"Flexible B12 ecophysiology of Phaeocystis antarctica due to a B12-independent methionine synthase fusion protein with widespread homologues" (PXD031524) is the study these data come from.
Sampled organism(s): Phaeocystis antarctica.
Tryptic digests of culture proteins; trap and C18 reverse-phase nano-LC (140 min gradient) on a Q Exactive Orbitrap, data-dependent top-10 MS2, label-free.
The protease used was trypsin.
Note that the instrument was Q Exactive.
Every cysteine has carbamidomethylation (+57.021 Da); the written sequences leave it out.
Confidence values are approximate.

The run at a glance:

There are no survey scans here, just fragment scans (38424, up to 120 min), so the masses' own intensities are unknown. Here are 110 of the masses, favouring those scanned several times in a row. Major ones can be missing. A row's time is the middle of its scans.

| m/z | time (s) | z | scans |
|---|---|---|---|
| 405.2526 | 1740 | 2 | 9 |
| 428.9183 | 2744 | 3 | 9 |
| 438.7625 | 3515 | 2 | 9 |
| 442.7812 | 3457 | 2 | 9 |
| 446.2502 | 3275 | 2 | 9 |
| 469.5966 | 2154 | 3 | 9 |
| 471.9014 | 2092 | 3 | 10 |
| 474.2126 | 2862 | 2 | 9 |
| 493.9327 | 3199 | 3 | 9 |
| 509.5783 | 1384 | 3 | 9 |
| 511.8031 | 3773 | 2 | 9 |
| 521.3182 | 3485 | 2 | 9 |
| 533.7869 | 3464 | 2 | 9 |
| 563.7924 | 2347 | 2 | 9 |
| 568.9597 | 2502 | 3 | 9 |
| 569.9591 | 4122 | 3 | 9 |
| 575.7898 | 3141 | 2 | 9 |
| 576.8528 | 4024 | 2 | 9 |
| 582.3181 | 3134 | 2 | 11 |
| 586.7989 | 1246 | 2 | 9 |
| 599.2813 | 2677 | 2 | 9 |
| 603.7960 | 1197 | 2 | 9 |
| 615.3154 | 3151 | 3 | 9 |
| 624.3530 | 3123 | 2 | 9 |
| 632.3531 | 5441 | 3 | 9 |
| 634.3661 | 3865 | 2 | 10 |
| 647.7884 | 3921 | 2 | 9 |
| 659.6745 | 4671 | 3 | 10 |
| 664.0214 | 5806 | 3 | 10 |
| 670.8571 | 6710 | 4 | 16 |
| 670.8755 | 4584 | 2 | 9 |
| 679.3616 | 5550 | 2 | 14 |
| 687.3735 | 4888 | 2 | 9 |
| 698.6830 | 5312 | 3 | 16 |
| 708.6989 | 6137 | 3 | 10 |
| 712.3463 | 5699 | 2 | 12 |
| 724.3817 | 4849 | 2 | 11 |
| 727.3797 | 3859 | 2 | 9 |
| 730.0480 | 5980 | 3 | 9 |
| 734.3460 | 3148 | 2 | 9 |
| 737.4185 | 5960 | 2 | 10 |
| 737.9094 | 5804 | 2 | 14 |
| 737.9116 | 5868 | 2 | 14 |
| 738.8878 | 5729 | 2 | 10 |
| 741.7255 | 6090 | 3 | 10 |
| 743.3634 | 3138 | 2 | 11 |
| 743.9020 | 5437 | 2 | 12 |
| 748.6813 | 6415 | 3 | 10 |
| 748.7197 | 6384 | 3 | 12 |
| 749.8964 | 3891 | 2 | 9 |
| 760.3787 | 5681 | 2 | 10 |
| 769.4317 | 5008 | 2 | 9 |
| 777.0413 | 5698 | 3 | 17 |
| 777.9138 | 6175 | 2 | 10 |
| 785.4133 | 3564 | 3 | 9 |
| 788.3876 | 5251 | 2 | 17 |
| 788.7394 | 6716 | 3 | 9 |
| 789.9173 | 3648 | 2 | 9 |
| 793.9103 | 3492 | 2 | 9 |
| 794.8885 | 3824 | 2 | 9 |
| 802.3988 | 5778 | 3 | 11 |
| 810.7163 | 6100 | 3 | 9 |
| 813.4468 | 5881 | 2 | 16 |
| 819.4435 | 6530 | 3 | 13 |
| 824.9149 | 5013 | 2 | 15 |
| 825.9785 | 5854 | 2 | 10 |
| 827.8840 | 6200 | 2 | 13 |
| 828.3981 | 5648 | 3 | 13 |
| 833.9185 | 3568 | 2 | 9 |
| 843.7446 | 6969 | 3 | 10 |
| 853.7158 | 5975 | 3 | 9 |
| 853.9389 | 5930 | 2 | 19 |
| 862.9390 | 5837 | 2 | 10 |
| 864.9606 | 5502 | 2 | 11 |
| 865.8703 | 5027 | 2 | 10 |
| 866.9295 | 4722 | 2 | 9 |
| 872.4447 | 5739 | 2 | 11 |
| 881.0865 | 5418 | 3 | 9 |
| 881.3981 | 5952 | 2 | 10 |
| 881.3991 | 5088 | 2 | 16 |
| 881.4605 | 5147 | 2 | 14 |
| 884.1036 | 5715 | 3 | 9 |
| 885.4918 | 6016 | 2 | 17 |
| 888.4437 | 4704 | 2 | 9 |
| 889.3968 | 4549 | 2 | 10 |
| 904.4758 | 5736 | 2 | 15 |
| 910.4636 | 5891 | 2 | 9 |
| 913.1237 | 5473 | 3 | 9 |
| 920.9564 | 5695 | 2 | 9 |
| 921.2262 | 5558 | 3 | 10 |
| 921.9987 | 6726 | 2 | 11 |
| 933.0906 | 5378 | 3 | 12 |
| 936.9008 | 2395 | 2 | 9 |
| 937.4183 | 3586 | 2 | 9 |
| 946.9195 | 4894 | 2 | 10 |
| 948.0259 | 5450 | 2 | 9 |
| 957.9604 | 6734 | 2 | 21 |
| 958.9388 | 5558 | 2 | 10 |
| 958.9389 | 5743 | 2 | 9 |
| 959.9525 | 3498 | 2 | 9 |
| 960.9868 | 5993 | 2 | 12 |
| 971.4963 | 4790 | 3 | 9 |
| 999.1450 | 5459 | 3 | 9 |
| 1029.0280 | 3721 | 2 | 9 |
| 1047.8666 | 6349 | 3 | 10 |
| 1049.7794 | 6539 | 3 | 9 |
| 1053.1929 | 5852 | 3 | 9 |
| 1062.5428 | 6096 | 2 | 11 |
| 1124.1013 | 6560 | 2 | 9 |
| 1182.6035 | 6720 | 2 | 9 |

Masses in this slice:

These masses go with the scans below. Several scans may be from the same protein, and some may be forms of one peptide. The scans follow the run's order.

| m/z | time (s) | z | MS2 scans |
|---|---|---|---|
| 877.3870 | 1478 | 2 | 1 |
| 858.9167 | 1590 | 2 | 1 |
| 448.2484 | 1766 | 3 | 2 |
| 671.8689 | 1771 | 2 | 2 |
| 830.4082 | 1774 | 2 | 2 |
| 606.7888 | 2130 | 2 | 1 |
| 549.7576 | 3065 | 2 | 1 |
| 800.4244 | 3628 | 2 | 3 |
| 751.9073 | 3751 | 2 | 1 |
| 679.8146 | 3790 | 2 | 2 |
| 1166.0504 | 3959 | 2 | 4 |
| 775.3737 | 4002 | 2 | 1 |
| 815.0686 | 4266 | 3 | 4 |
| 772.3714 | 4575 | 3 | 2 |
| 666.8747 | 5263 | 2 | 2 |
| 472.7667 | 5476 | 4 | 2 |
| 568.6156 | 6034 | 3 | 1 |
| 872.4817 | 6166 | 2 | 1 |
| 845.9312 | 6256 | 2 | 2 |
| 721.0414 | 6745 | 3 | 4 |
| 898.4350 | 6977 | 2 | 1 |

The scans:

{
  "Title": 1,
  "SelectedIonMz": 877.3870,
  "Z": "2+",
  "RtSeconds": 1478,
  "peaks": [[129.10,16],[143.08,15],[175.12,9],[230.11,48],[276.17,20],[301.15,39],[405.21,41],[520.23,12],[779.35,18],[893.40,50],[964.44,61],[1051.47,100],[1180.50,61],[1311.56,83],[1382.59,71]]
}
Identified fragments: y1 +R at 175.12 | y2 +T at 276.17 | y3 +E at 405.21 | y4 +D at 520.23 | y7 +STA at 779.35 | y8 +N at 893.40 | y9 +A at 964.44 | y10 +S at 1051.47 | y11 +E at 1180.50 | y12 +M at 1311.56 | y13 +A at 1382.59 | b2 +AA at 143.08 | int(TQ) at 230.11 | int(ATQ) at 301.15
Best match: AATQAMESANSTADETR
Conf.: firm, 99%
Source protein: Kinesin-like protein KIF6/9 C-terminal domain-containing protein (PANT1444_LOCUS15282, A0A7S0F3Q7)

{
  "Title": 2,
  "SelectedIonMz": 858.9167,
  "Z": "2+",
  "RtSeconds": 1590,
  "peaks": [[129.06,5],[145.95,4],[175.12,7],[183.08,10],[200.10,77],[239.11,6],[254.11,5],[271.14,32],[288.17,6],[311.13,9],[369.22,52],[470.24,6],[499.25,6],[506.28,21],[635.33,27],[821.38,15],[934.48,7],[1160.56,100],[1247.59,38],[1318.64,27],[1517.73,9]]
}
Identified fragments: y1 +R at 175.12 | y3 +PP at 369.22 | y4 +H at 506.28 | y5 +E at 635.33 | y7 +AD at 821.38 | y8 +I at 934.48 | y10 +PE at 1160.56 | y11 +S at 1247.59 | y12 +A at 1318.64 | y14 +AQ at 1517.73 | b2 +AQ at 200.10 | b3 +A at 271.14 | b5 +QA at 470.24 | b2-17 at 183.08 | b3-17 at 254.11
Best match: AQAQASPEIADEHPPR
Conf.: firm, 99%
Source protein: Caffeoyl-CoA O-methyltransferase (PANT1444_LOCUS18174, A0A7S0HYF1)

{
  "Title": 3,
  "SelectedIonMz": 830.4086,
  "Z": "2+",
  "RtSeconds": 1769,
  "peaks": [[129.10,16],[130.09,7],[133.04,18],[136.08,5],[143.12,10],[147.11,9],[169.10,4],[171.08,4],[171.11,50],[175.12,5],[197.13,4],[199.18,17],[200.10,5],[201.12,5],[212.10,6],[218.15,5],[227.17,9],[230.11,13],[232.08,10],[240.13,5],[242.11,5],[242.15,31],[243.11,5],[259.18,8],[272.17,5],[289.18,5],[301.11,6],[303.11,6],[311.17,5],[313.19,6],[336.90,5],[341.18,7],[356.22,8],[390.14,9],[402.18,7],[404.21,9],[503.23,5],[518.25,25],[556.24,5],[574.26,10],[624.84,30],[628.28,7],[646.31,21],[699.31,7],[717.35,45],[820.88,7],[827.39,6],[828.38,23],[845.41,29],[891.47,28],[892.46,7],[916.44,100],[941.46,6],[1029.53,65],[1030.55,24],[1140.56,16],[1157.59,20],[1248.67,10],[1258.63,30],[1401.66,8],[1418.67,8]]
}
Identified fragments: y1 +K at 147.11 | y2 +A at 218.15 | y3 +A at 289.18 | y4 +D at 404.21 | y5 +N at 518.25 | y6 +Q at 646.31 | y7 +A at 717.35 | y8 +Q at 845.41 | y9 +A at 916.44 | y10 +L at 1029.53 | y11 +Q at 1157.59 | y12 +T at 1258.63 | y13 +C at 1418.67 | b2 +VA at 171.11 | b3 +A at 242.15 | b4 +C at 402.18 | b5 +T at 503.23 | y1-18 at 129.10 | y1-17 at 130.09 | y2-17 at 201.12 | y8-18 at 827.39 | y8-17 at 828.38 | y11-17 at 1140.56 | y13-17 at 1401.66 | a2 at 143.12 | int(AQ) at 200.10 | int(TQ-18) at 212.10 | int(TQ) at 230.11 | int(AC) at 232.08 | int(QN) at 243.11 | int(NDA) at 301.11 | int(AAC) at 303.11 | int(QLA) at 313.19 | int(CTQ) at 390.14 | imm(C(cam)) at 133.04
Best match: VAACTQLAQAQNDAAK
Conf.: firm, 99%
Source protein: Helicase ATP-binding domain-containing protein (PANT1444_LOCUS15776, A0A7S0HQI1)

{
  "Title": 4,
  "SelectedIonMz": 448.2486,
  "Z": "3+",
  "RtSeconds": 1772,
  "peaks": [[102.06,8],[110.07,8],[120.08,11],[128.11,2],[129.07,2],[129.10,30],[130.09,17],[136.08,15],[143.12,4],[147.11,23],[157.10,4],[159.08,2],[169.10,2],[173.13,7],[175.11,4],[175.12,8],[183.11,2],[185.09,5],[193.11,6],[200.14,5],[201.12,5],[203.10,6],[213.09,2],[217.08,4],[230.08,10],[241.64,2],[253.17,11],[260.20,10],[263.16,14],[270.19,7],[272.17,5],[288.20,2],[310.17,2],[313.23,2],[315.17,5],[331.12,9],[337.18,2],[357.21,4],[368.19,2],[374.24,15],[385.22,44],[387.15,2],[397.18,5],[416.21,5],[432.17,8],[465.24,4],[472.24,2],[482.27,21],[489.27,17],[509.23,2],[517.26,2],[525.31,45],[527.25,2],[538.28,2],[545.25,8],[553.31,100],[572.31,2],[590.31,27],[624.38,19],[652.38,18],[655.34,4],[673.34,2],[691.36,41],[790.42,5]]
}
Identified fragments: y1 +K at 147.11 | y2 +L at 260.20 | y3 +N at 374.24 | y4 +D at 489.27 | y5 +T at 590.31 | y6 +T at 691.36 | y7 +V at 790.42 | b2 +LR at 270.19 | b3 +D at 385.22 | b3^2 at 193.11 | b4 +P at 482.27 | b4^2 at 241.64 | b5 +A at 553.31 | b6 +V at 652.38 | y1-18 at 129.10 | y1-17 at 130.09 | y3-17 at 357.21 | y4-17 at 472.24 | y5-18 at 572.31 | y6-18 at 673.34 | y6-18^2 at 337.18 | b2-17 at 253.17 | b3-17 at 368.19 | b4-17 at 465.24 | a5 at 525.31 | a6 at 624.38 | int(PA) at 169.10 | int(VT-28) at 173.13 | int(TT-28) at 175.11 | int(VT-18) at 183.11 | int(DP-28) at 185.09 | int(VT) at 201.12 | int(TT) at 203.10 | int(DP) at 213.09 | int(TD) at 217.08 | int(DN) at 230.08 | int(TDN) at 331.12 | int(TTDN) at 432.17
Best match: LRDPAVTTDNLK
Conf.: firm, 99%
Source protein: Alanine--glyoxylate transaminase (PANT1444_LOCUS4052, A0A7S0E6F2)

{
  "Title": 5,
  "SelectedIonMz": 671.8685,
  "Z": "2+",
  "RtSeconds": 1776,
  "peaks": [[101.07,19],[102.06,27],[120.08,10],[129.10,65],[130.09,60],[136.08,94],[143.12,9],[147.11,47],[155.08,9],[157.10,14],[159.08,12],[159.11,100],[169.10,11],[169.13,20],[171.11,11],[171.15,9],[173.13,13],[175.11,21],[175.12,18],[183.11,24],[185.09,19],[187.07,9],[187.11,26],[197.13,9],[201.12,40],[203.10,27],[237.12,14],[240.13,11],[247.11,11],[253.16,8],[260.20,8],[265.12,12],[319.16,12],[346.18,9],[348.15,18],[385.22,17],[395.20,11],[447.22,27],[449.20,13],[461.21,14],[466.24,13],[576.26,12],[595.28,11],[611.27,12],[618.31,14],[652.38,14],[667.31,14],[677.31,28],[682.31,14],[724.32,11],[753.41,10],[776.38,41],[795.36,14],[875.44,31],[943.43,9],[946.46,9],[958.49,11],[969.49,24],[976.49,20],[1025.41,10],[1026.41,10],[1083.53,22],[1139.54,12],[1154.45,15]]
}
The same neutral mass as scan 4, at another charge and at about the same time. The peaks in common include that scan's b3, b6, y1 and y2.
Identified fragments: y1 +K at 147.11 | y2 +L at 260.20 | y6^2 at 346.18 | b3 +LRD at 385.22 | b6 +PAV at 652.38 | b7 +T at 753.41 | b9 +TD at 969.49 | b10 +N at 1083.53 | y1-18 at 129.10 | y1-17 at 130.09 | b2-17 at 253.16
Best match: LRDPAVTTDNLK
Conf.: firm, 99%
Source protein: Alanine--glyoxylate transaminase (PANT1444_LOCUS4052, A0A7S0E6F2)

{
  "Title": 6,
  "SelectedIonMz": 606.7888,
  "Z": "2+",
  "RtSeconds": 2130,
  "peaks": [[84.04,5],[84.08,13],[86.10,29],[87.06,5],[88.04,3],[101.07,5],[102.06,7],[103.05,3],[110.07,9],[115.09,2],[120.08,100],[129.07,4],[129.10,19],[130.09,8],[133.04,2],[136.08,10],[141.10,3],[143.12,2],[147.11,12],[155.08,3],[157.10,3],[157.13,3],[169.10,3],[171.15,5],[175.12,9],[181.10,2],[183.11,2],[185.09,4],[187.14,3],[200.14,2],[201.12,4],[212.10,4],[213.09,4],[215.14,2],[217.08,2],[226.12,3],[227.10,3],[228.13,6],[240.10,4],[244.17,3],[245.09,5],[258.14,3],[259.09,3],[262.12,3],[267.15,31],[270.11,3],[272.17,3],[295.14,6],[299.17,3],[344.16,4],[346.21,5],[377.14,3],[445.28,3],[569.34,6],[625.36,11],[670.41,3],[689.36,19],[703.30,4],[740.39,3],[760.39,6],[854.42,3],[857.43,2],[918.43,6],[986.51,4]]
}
Identified fragments: y1 +K at 147.11 | y3 +AQ at 346.21 | y4 +V at 445.28 | y6 +PM(+15.99) at 689.36 | y8 +ND at 918.43 | b2 +FF at 295.14 | y1-18 at 129.10 | y1-17 at 130.09 | y2-17 at 258.14 | y6-64 at 625.36 | y7-64 at 740.39 | a2 at 267.15 | int(DP-28) at 185.09 | int(DP) at 213.09 | int(PM(+15.99)) at 245.09 | int(FN) at 262.12 | int(VAQ) at 299.17 | int(PM(+15.99)V) at 344.16 | int(FND) at 377.14 | imm(Q-17) at 84.04 | imm(K-17) at 84.08 | imm(N) at 87.06 | imm(D) at 88.04 | imm(Q) at 101.07 | imm(F) at 120.08
Best match: FFNDPM(+15.99)VAQK
Conf.: firm, 99%
Source protein: Helicase ATP-binding domain-containing protein (PANT1444_LOCUS15776, A0A7S0HQI1)

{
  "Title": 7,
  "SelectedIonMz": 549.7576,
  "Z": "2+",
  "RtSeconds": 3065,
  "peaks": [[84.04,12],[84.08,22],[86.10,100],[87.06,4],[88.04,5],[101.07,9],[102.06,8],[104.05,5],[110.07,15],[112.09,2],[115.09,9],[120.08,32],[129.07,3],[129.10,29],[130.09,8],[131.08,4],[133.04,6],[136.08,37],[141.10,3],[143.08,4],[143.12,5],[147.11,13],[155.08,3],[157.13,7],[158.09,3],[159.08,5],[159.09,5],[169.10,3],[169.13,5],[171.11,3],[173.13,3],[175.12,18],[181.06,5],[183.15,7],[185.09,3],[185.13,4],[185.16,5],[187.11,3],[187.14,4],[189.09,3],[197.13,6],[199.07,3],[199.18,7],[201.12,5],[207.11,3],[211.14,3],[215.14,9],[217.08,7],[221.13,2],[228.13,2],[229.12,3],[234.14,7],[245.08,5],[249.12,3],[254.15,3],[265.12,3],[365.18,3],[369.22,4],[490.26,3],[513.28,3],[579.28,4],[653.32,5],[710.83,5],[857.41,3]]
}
Identified fragments: y1 +K at 147.11 | y2 +S at 234.14 | y3 +M at 365.18 | y5 +DV at 579.28 | y1-18 at 129.10 | y1-17 at 130.09 | a1 at 101.07 | imm(Q-17) at 84.04 | imm(K-17) at 84.08 | imm(L/I) at 86.10 | imm(D) at 88.04 | imm(M) at 104.05 | imm(Y) at 136.08
Best match: QDYLDVMSK
Conf.: good, 95%
Source protein: Uncharacterized protein (PANT1444_LOCUS22063, A0A7S0I6G3)

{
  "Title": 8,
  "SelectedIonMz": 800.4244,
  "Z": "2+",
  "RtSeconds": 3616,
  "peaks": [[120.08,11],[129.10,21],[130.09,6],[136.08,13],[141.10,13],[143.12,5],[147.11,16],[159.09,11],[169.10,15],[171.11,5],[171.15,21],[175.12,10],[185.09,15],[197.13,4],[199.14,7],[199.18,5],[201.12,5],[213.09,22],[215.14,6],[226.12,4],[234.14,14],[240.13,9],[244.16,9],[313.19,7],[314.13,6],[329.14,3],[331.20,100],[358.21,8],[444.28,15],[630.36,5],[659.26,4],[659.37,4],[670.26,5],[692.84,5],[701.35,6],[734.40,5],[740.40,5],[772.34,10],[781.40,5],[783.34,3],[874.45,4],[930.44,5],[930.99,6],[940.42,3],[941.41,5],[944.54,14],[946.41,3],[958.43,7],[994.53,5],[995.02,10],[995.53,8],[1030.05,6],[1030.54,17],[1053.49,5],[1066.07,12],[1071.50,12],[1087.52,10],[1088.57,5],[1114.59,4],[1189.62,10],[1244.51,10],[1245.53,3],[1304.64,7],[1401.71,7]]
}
Identified fragments: y1 +K at 147.11 | y2 +S at 234.14 | y3 +P at 331.20 | y4 +I at 444.28 | y5 +W at 630.36 | y10 at 1088.57 | y11 +T at 1189.62 | y12 +D at 1304.64 | y13 +P at 1401.71 | y13^2 at 701.35 | b2 +VV at 199.14 | y1-18 at 129.10 | y1-17 at 130.09 | y3-18 at 313.19 | y13-17^2 at 692.84 | a2 at 171.15 | int(PS) at 185.09 | int(VP) at 197.13 | int(PD) at 213.09 | int(PDT) at 314.13 | imm(W) at 159.09
Best match: VVPDTGSSNLWIPSK
Conf.: firm, 99%
Source protein: Peptidase A1 domain-containing protein (PANT1444_LOCUS971, A0A6T7MWQ6)

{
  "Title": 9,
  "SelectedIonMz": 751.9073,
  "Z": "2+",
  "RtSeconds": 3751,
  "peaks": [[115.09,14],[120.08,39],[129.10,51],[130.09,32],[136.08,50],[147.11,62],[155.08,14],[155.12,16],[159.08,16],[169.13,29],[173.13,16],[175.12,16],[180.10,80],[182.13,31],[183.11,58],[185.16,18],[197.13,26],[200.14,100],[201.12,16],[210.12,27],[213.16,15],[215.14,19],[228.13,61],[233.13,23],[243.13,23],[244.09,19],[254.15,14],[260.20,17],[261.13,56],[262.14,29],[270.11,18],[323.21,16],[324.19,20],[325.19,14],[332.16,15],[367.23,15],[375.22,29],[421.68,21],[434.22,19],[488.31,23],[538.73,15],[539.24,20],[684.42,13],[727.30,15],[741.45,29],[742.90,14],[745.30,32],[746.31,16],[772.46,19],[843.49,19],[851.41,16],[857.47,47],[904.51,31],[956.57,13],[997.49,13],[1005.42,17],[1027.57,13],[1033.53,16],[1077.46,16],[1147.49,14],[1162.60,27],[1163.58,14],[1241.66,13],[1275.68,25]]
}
Identified fragments: y1 +K at 147.11 | y2 +D at 262.14 | y3 +I at 375.22 | y4 +I at 488.31 | y7 +GPV at 741.45 | y8 +Y at 904.51 | y10 +EE at 1162.60 | y11 +I at 1275.68 | b2 +QV at 228.13 | y1-18 at 129.10 | y1-17 at 130.09 | b2-18 at 210.12 | b3-18 at 323.21 | b3-17 at 324.19 | b9-18 at 997.49 | a2 at 200.14 | prec-18^2 at 742.90 | int(GPV) at 254.15 | int(GPVI) at 367.23 | imm(Y) at 136.08
Best match: QVIEEYGPVIIDK
Conf.: firm, 99%
Source protein: Peptidase A1 domain-containing protein (PANT1444_LOCUS971, A0A6T7MWQ6)

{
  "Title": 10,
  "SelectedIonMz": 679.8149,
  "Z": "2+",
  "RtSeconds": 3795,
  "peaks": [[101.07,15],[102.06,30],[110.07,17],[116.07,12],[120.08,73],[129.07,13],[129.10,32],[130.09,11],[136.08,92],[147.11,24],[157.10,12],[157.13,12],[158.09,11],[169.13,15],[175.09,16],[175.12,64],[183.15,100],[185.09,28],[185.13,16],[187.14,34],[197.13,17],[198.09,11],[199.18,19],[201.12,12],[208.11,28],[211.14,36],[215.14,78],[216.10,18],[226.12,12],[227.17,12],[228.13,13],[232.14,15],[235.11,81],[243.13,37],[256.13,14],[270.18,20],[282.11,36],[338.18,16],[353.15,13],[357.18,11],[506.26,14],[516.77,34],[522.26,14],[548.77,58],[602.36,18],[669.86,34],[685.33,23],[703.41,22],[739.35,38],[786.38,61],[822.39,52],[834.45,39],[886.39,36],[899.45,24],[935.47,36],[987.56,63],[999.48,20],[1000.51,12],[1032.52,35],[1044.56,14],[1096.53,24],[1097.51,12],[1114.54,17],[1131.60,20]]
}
Identified fragments: y1 +R at 175.12 | y2 +Y at 338.18 | y5 +CQI at 739.35 | y6 +M(+15.99) at 886.39 | y7 +L at 999.48 | y8 +P at 1096.53 | y8^2 at 548.77 | y1-17 at 158.09 | y6-64 at 822.39 | y7-64 at 935.47 | y8-64 at 1032.52 | y8-64^2 at 516.77 | a2 at 235.11 | imm(Q) at 101.07 | imm(F) at 120.08 | imm(Y) at 136.08
Best match: DFPLM(+15.99)CQIYR
Conf.: firm, 99%
Source protein: Glycerol-3-phosphate dehydrogenase [NAD(+)] (PANT1444_LOCUS14174, A0A7S0EYM2)

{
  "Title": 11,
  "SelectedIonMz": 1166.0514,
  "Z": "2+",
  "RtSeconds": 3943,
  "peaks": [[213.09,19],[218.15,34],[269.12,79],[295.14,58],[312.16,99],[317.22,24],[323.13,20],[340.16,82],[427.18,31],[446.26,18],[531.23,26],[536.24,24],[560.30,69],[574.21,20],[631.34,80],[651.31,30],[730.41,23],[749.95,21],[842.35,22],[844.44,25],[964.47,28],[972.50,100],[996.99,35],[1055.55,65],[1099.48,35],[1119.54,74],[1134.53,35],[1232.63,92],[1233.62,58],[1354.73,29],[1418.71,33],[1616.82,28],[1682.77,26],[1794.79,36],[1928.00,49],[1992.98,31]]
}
Identified fragments: y2 +AK at 218.15 | y3 +V at 317.22 | y4 +E at 446.26 | y5 +N at 560.30 | y6 +A at 631.34 | y7 +V at 730.41 | y8 +N at 844.44 | y10 +GA at 972.50 | y11 +M(+15.99) at 1119.54 | y12 +L at 1232.63 | y14 +SV at 1418.71 | b3 +GPN at 269.12 | b4 +A at 340.16 | b7 +PDV at 651.31 | b11 at 1099.48 | y11-64 at 1055.55 | y14-64 at 1354.73 | b4-17 at 323.13 | a4 at 312.16 | int(PD) at 213.09 | int(PDVD) at 427.18 | int(PDVDM(+15.99)) at 574.21
Best match: GPNAPDVDM(+15.99)SVLM(+15.99)GANVANEVAK
Conf.: firm, 99%
Source protein: Glycerol-3-phosphate dehydrogenase [NAD(+)] (PANT1444_LOCUS14174, A0A7S0EYM2)

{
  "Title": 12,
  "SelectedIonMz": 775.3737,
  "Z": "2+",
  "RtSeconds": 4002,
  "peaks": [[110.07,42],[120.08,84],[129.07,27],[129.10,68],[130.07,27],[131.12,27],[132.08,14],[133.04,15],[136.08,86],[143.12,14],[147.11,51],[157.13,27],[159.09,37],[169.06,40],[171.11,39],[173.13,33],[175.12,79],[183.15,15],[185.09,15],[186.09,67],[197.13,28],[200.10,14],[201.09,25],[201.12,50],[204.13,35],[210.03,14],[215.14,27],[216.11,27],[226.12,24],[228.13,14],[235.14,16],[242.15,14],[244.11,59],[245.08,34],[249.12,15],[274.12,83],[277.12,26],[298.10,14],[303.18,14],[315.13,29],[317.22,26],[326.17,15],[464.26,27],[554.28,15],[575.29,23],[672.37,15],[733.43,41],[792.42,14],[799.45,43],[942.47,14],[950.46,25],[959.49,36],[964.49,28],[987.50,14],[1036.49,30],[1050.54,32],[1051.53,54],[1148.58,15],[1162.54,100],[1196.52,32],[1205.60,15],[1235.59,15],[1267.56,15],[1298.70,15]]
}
Identified fragments: y1 +K at 147.11 | y2 +G at 204.13 | y3 +L at 317.22 | y4 +M(+15.99) at 464.26 | y7 +GLV at 733.43 | y9 +CA at 964.49 | y10 +S at 1051.53 | y11 +P at 1148.58 | y12 +G at 1205.60 | b2 +GW at 244.11 | y1-18 at 129.10 | a2 at 216.11 | int(AGL) at 242.15 | imm(C(cam)) at 133.04 | imm(W) at 159.09
Best match: GWTGPSCAGLVM(+15.99)LGK
Conf.: good, 90%
Source protein: Alanine--glyoxylate transaminase (PANT1444_LOCUS4052, A0A7S0E6F2)

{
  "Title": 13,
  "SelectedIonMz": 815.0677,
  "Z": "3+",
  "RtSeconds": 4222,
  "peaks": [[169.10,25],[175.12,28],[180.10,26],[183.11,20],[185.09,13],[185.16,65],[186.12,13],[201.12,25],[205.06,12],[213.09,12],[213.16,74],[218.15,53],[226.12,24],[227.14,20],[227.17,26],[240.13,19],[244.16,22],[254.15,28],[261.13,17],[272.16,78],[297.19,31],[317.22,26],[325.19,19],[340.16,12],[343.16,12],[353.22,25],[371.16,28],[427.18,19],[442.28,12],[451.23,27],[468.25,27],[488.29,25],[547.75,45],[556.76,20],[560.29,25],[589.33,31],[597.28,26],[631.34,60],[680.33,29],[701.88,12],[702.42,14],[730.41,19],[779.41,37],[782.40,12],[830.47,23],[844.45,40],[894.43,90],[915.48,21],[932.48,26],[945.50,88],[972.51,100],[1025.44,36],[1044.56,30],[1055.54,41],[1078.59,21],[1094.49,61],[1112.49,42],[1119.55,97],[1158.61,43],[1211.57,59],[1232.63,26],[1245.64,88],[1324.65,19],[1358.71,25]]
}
Relative to scan 11, the neutral mass is about 112.09 Da heavier. The peaks in common include scan 11's y3, y5, y6, y7, y8, y10, y11 and y12. Moved by the same mass: that scan's b11 to 1211.57 (b12 here).
Identified fragments: y2 +AK at 218.15 | y3 +V at 317.22 | y5 +NE at 560.29 | y6 +A at 631.34 | y7 +V at 730.41 | y8 +N at 844.45 | y9 +A at 915.48 | y10 +G at 972.51 | y11 +M(+15.99) at 1119.55 | y12 +L at 1232.63 | b2 +KG at 186.12 | b5 +PNA at 468.25 | b7 +PD at 680.33 | b8 +V at 779.41 | b9 +D at 894.43 | b11 +MS at 1112.49 | b11^2 at 556.76 | b12 +V at 1211.57 | b13 +L at 1324.65 | y2-17 at 201.12 | y11-64 at 1055.54 | b2-17 at 169.10 | b5-17 at 451.23 | b5-17^2 at 226.12 | b11-18 at 1094.49 | b11-18^2 at 547.75 | b12-18^2 at 597.28 | int(PD-28) at 185.09 | int(VL-28) at 185.16 | int(M(+15.99)G) at 205.06 | int(PD) at 213.09 | int(VL) at 213.16 | int(LM(+15.99)) at 261.13 | int(GPNA) at 340.16 | int(NEV) at 343.16 | int(PDVD) at 427.18
Best match: KGPNAPDVDMSVLM(+15.99)GANVANEVAK
Conf.: firm, 99%
Source protein: Glycerol-3-phosphate dehydrogenase [NAD(+)] (PANT1444_LOCUS14174, A0A7S0EYM2)

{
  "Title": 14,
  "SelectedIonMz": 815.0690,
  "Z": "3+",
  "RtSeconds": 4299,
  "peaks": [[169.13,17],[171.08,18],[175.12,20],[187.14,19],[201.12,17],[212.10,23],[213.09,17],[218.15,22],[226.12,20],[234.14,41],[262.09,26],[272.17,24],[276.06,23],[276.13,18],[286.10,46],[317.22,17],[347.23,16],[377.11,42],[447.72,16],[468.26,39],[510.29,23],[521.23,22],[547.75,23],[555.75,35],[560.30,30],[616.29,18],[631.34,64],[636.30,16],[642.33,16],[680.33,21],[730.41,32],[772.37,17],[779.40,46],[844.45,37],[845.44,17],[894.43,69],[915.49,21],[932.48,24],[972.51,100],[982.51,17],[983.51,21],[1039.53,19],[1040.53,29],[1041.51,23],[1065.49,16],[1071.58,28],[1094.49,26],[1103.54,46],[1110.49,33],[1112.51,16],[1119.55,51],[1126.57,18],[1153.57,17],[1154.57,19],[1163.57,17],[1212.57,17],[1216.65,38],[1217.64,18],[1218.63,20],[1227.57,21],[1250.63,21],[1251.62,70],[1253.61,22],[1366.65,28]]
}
The same precursor as scan 13. A modification may sit on another residue here, which would move the fragments between the two sites. Shared peaks include that scan's y2, y3, y5, y6, y7, y8, y9 and y10.
Identified fragments: y2 +AK at 218.15 | y3 +V at 317.22 | y5 +NE at 560.30 | y6 +A at 631.34 | y7 +V at 730.41 | y8 +N at 844.45 | y9 +A at 915.49 | y10 +G at 972.51 | y11 +M at 1103.54 | b5 at 468.26 | b7 +PD at 680.33 | b8 +V at 779.40 | b9 +D at 894.43 | b9^2 at 447.72 | b10^2 +M(+15.99) at 521.23 | b12 +SV at 1227.57 | y2-17 at 201.12 | b5-17^2 at 226.12 | b11-18 at 1110.49 | b11-18^2 at 555.75 | b12-64 at 1163.57 | int(PN) at 212.10 | int(PD) at 213.09
Best match: KGPNAPDVDM(+15.99)SVLMGANVANEVAK
Conf.: firm, 98%
Source protein: Glycerol-3-phosphate dehydrogenase [NAD(+)] (PANT1444_LOCUS14174, A0A7S0EYM2)
Likely interfering peptide: TCDPNGPLMMYISK (2+), giving y2 at 234.14 | b2 at 262.09 | y3 at 347.23 | b3 at 377.11 | y4 at 510.29 | y6 at 772.37 | y8 at 982.51 | y9 at 1039.53 | y10 at 1153.57 | y11 at 1250.63

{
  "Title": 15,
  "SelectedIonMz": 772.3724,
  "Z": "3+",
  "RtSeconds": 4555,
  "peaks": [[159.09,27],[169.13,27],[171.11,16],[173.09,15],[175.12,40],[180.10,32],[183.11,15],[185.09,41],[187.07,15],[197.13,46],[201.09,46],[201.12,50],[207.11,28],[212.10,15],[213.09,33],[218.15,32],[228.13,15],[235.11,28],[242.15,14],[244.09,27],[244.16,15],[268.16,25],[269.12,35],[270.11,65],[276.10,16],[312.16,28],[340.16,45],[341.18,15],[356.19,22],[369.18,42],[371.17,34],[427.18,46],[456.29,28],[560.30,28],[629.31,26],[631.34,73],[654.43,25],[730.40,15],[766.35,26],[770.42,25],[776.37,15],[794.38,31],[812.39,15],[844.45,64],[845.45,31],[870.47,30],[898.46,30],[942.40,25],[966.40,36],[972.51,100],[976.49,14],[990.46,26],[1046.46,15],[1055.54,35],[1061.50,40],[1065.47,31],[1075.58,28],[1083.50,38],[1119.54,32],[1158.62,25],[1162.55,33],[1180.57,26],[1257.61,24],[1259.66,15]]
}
Relative to scan 11, the neutral mass is about 15.99 Da lighter. Shared peaks include that scan's b4, y2, y5, y6, y7, y8, y10 and y11.
Identified fragments: y2 +AK at 218.15 | y5 +NEV at 560.30 | y6 +A at 631.34 | y7 +V at 730.40 | y8 +N at 844.45 | y10 +GA at 972.51 | y11 +M(+15.99) at 1119.54 | b3 +GPN at 269.12 | b4 +A at 340.16 | y2-17 at 201.12 | y9-17 at 898.46 | y11-64 at 1055.54 | b10-18 at 966.40 | b11-18 at 1065.47 | int(M(+15.99)GA) at 276.10 | int(ANVA) at 356.19 | int(PDVD) at 427.18
Best match: GPNAPDVDMSVLM(+15.99)GANVANEVAK
Conf.: firm, 99%
Source protein: Glycerol-3-phosphate dehydrogenase [NAD(+)] (PANT1444_LOCUS14174, A0A7S0EYM2)

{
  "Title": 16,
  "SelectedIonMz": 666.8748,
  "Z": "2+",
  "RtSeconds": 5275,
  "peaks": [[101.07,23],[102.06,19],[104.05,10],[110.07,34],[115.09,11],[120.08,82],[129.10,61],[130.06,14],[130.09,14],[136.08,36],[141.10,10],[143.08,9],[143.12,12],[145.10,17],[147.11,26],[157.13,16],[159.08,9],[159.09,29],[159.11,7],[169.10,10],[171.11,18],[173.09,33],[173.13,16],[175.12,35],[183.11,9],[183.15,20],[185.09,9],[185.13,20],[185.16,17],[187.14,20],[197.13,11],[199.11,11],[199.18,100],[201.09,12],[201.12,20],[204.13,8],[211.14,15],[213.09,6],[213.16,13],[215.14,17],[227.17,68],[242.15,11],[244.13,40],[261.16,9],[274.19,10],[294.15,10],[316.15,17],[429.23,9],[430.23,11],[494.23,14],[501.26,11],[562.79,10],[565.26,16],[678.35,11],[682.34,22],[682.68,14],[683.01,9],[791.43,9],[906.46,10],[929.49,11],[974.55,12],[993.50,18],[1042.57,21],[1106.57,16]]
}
Identified fragments: y1 +K at 147.11 | y2 +M(+15.99) at 294.15 | y4 +AE at 494.23 | y5 +A at 565.26 | y6 +L at 678.35 | y7 +L at 791.43 | y8 +D at 906.46 | y9 +S at 993.50 | y10 +I at 1106.57 | b2 +IL at 227.17 | y1-18 at 129.10 | y1-17 at 130.09 | y4-64 at 430.23 | y5-64 at 501.26 | y9-64 at 929.49 | y10-64 at 1042.57 | a2 at 199.18 | int(ISD) at 316.15 | int(LISD) at 429.23 | imm(E) at 102.06 | imm(M) at 104.05
Best match: ILISDLLAAEM(+15.99)K
Conf.: firm, 99%
Source protein: Glycerol-3-phosphate dehydrogenase [NAD(+)] (PANT1444_LOCUS14174, A0A7S0EYM2)

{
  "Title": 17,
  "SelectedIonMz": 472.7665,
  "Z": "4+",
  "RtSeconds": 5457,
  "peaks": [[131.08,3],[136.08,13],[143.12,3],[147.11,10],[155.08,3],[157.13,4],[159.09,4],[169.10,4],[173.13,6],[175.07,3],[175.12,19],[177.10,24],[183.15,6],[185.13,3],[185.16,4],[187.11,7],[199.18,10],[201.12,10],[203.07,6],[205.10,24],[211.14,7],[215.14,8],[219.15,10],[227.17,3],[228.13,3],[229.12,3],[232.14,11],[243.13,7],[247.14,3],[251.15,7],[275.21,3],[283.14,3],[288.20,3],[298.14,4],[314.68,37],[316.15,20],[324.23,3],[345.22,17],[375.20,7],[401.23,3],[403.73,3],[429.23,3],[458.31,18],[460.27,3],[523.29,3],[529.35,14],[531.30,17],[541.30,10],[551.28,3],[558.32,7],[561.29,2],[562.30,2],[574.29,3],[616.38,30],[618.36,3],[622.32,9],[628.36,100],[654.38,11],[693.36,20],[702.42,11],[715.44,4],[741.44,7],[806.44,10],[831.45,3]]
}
Identified fragments: y1 +K at 147.11 | y2 +K at 275.21 | y4 +EM(+15.99) at 551.28 | y5 +A at 622.32 | y6 +A at 693.36 | y7 +L at 806.44 | y7^2 at 403.73 | y8^2 +L at 460.27 | y10^2 +SD at 561.29 | b2 +DS at 203.07 | b5 +KPI at 541.30 | b6 +L at 654.38 | y5-64 at 558.32 | b5-18 at 523.29 | a2 at 175.07
Best match: DSKPILISDLLAAEM(+15.99)KK
Conf.: firm, 99%
Source protein: Glycerol-3-phosphate dehydrogenase [NAD(+)] (PANT1444_LOCUS14174, A0A7S0EYM2)

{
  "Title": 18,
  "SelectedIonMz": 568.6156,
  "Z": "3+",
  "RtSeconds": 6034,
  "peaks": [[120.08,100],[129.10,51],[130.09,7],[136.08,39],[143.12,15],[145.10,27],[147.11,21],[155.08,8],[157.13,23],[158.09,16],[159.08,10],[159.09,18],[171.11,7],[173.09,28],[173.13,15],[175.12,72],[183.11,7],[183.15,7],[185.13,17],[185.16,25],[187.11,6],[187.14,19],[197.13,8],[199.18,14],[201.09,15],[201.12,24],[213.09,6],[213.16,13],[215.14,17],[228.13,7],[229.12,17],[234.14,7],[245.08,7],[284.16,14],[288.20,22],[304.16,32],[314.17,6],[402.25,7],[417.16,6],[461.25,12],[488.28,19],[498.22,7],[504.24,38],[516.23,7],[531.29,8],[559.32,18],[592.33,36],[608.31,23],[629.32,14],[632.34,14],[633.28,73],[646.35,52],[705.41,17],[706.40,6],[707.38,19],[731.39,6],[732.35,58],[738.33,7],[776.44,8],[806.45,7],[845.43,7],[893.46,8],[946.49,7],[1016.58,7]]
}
Identified fragments: y1 +R at 175.12 | y2 +E at 304.16 | y4 +AE at 504.24 | y5 +E at 633.28 | y6 +V at 732.35 | y7 +L at 845.43 | y8 +T at 946.49 | b2 +TA at 173.09 | b4 +ED at 417.16 | b5 +V at 516.23 | b6 +L at 629.32 | y1-17 at 158.09 | b2-18 at 155.08 | b5-18 at 498.22 | a2 at 145.10
Best match: TAEDVLETLVEAEER
Conf.: firm, 99%
Source protein: Helicase ATP-binding domain-containing protein (PANT1444_LOCUS15776, A0A7S0HQI1)

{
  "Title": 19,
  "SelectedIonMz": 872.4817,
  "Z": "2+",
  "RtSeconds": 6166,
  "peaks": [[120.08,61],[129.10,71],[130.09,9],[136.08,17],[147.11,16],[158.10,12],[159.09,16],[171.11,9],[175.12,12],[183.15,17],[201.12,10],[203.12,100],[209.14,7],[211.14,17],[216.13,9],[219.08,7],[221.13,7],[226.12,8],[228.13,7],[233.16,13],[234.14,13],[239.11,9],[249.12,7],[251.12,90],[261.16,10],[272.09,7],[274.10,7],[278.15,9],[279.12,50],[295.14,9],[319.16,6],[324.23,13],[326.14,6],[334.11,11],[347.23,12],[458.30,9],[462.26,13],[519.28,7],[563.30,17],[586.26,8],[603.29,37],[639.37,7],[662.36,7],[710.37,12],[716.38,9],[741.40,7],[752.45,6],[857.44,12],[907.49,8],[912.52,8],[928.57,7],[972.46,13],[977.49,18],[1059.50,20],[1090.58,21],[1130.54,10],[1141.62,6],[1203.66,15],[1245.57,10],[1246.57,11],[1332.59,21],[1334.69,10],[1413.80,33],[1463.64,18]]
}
Identified fragments: y1 +K at 147.11 | y2 +M at 278.15 | y6 at 662.36 | y9 +SDL at 977.49 | y10 +I at 1090.58 | y11 +L at 1203.66 | y13 +PI at 1413.80 | y1-18 at 129.10 | y1-17 at 130.09
Best match: DSKPILISDLLAAEMK
Conf.: good, 90%
Source protein: Glycerol-3-phosphate dehydrogenase [NAD(+)] (PANT1444_LOCUS14174, A0A7S0EYM2)
Likely interfering peptide: FMMSDASDFFTDLSK (2+), giving y2 at 234.14 | b2 at 279.12 | y3 at 347.23 | y4 at 462.26 | y5 at 563.30 | y6 at 710.37 | y7 at 857.44 | y8 at 972.46 | y9 at 1059.50 | y10 at 1130.54 | y12 at 1332.59 | y13 at 1463.64

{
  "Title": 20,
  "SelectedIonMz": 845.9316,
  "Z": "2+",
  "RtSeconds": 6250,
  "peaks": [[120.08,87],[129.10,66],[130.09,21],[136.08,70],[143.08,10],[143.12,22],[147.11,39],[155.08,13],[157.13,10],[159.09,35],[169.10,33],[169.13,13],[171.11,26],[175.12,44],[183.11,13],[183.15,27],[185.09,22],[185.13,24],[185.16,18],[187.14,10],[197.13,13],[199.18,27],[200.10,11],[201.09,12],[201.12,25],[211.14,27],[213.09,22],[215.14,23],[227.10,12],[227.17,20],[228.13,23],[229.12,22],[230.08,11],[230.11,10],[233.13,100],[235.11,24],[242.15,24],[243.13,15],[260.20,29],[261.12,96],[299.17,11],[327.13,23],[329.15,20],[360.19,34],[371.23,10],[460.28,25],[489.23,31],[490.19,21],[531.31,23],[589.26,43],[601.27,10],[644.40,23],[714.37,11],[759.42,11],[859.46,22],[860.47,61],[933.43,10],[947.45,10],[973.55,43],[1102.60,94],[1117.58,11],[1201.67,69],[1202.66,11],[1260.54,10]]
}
Identified fragments: y1 +K at 147.11 | y2 +L at 260.20 | y4 +AE at 460.28 | y5 +A at 531.31 | y6 +L at 644.40 | y7 +D at 759.42 | y8 +T at 860.47 | y9 +L at 973.55 | y10 +E at 1102.60 | y11 +V at 1201.67 | b3 +GGD at 230.08 | b4 +P at 327.13 | b5 +Y at 490.19 | b6 +V at 589.26 | y1-18 at 129.10 | y1-17 at 130.09 | y3-18 at 371.23 | int(PYV) at 360.19 | int(PYVE) at 489.23 | imm(Y) at 136.08
Best match: GGDPYVELTDLAAELK
Conf.: firm, 99%
Source protein: RING-type E3 ubiquitin transferase (PANT1444_LOCUS3808, A0A7S0HCS4)

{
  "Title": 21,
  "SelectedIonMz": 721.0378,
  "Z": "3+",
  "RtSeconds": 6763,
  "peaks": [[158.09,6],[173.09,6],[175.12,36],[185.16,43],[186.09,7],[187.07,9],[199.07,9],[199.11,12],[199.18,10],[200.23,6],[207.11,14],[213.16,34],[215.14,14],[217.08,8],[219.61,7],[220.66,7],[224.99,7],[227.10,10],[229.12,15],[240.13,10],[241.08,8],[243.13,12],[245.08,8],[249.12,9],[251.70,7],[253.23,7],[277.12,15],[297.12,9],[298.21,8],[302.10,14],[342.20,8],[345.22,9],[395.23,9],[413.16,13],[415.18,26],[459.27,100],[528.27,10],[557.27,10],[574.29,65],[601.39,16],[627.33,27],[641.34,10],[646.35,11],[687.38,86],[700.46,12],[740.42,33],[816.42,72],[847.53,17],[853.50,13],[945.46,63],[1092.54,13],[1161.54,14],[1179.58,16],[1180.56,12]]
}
Identified fragments: y1 +R at 175.12 | y3 +GL at 345.22 | y4 +N at 459.27 | y5 +D at 574.29 | y6 +L at 687.38 | y7 +E at 816.42 | y8 +E at 945.46 | b2 +VL at 213.16 | b6 at 627.33 | b7 +L at 740.42 | b8 +I at 853.50 | y1-17 at 158.09 | y10-18 at 1161.54 | a2 at 185.16 | int(EG) at 187.07 | int(ES-18) at 199.07 | int(IE-28) at 215.14 | int(ES) at 217.08 | int(LD) at 229.12 | int(IE) at 243.13 | int(DE) at 245.08 | int(FE-28) at 249.12 | int(FE) at 277.12 | int(DEG) at 302.10 | int(LLD) at 342.20 | int(LDEG) at 415.18
Best match: VLLDEGLIESFEELDNGLR
Conf.: firm, 99%
Source protein: Ribosomal protein S8 (rps8, G9FI74)

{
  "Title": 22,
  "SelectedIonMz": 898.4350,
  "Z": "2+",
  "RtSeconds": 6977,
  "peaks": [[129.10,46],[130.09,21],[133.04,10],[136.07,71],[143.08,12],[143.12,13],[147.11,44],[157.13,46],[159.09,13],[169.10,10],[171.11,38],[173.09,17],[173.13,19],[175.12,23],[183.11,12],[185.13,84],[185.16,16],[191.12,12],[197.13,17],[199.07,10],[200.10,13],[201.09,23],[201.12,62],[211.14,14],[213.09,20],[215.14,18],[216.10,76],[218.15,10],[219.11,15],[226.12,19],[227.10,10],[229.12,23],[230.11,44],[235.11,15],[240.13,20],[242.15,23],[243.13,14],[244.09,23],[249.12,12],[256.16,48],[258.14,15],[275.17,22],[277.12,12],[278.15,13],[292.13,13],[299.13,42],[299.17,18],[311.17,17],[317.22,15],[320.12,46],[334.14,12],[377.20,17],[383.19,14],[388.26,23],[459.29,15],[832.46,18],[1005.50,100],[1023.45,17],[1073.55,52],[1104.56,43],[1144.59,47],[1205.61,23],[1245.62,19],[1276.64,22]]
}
Identified fragments: y1 +K at 147.11 | y2 +A at 218.15 | y3 +G at 275.17 | y4 +I at 388.26 | y5 +A at 459.29 | y10 at 1005.50 | y11 +V at 1104.56 | y12 +T at 1205.61 | y13 +A at 1276.64 | b3 +GDF at 320.12 | y1-18 at 129.10 | y1-17 at 130.09 | y2-17 at 201.12 | y3-17 at 258.14 | a3 at 292.13 | int(AIG) at 242.15 | int(DFA) at 334.14 | imm(C(cam)) at 133.04
Best match: GDFAEATVGCTDLAIGAK
Conf.: good, 90%
Source protein: Glycerol-3-phosphate dehydrogenase [NAD(+)] (PANT1444_LOCUS14174, A0A7S0EYM2)

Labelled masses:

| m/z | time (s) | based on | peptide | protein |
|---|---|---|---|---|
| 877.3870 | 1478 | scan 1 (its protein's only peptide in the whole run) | AATQAMESANSTADETR | Kinesin-like protein KIF6/9 C-terminal domain-containing protein (A0A7S0F3Q7) (rests on one peptide) |
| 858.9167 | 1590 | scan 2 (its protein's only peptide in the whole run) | AQAQASPEIADEHPPR | Caffeoyl-CoA O-methyltransferase (A0A7S0HYF1) (rests on one peptide) |
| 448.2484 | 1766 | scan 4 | LRDPAVTTDNLK | Alanine--glyoxylate transaminase (A0A7S0E6F2) |
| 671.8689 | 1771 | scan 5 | LRDPAVTTDNLK | Alanine--glyoxylate transaminase (A0A7S0E6F2) |
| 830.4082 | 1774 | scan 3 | VAACTQLAQAQNDAAK | Helicase ATP-binding domain-containing protein (A0A7S0HQI1) |
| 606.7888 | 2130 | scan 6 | FFNDPM(+15.99)VAQK | Helicase ATP-binding domain-containing protein (A0A7S0HQI1) |
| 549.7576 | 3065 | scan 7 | QDYLDVMSK | Uncharacterized protein (A0A7S0I6G3) |
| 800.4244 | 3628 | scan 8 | VVPDTGSSNLWIPSK | Peptidase A1 domain-containing protein (A0A6T7MWQ6) |
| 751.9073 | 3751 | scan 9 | QVIEEYGPVIIDK | Peptidase A1 domain-containing protein (A0A6T7MWQ6) |
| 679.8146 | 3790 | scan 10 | DFPLM(+15.99)CQIYR | Glycerol-3-phosphate dehydrogenase [NAD(+)] (A0A7S0EYM2) |
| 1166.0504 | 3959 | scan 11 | GPNAPDVDM(+15.99)SVLM(+15.99)GANVANEVAK | Glycerol-3-phosphate dehydrogenase [NAD(+)] (A0A7S0EYM2) |
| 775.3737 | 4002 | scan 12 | GWTGPSCAGLVM(+15.99)LGK | Alanine--glyoxylate transaminase (A0A7S0E6F2) |
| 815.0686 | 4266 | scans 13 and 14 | KGPNAPDVDMSVLM(+15.99)GANVANEVAK | Glycerol-3-phosphate dehydrogenase [NAD(+)] (A0A7S0EYM2) |
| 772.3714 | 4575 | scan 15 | GPNAPDVDMSVLM(+15.99)GANVANEVAK | Glycerol-3-phosphate dehydrogenase [NAD(+)] (A0A7S0EYM2) |
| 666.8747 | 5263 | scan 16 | ILISDLLAAEM(+15.99)K | Glycerol-3-phosphate dehydrogenase [NAD(+)] (A0A7S0EYM2) |
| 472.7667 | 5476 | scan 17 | DSKPILISDLLAAEM(+15.99)KK | Glycerol-3-phosphate dehydrogenase [NAD(+)] (A0A7S0EYM2) |
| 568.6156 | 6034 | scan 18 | TAEDVLETLVEAEER | Helicase ATP-binding domain-containing protein (A0A7S0HQI1) |
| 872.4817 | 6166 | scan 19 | DSKPILISDLLAAEMK | Glycerol-3-phosphate dehydrogenase [NAD(+)] (A0A7S0EYM2) |
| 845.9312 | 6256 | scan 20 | GGDPYVELTDLAAELK | RING-type E3 ubiquitin transferase (A0A7S0HCS4) |
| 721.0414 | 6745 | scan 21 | VLLDEGLIESFEELDNGLR | rps8 |
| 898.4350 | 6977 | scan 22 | GDFAEATVGCTDLAIGAK | Glycerol-3-phosphate dehydrogenase [NAD(+)] (A0A7S0EYM2) |

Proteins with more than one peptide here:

- Scans 3, 6 and 18: 3 peptides of Helicase ATP-binding domain-containing protein (PANT1444_LOCUS15776, A0A7S0HQI1). These scans cover residues 272-296 and 324-339 of its 591 residues.
- Scans 4, 5 and 12: 2 peptides of Alanine--glyoxylate transaminase (PANT1444_LOCUS4052, A0A7S0E6F2). These scans cover residues 249-263 and 407-418 of its 436 residues.
- Scans 8 and 9: 2 peptides of Peptidase A1 domain-containing protein (PANT1444_LOCUS971, A0A6T7MWQ6). These scans cover residues 88-102 and 307-319 of its 469 residues.
- Scans 10, 11, 13, 14, 15, 16, 17, 19 and 22: 7 peptides of Glycerol-3-phosphate dehydrogenase [NAD(+)] (PANT1444_LOCUS14174, A0A7S0EYM2). These scans cover residues 152-209 and 355-364 of its 380 residues.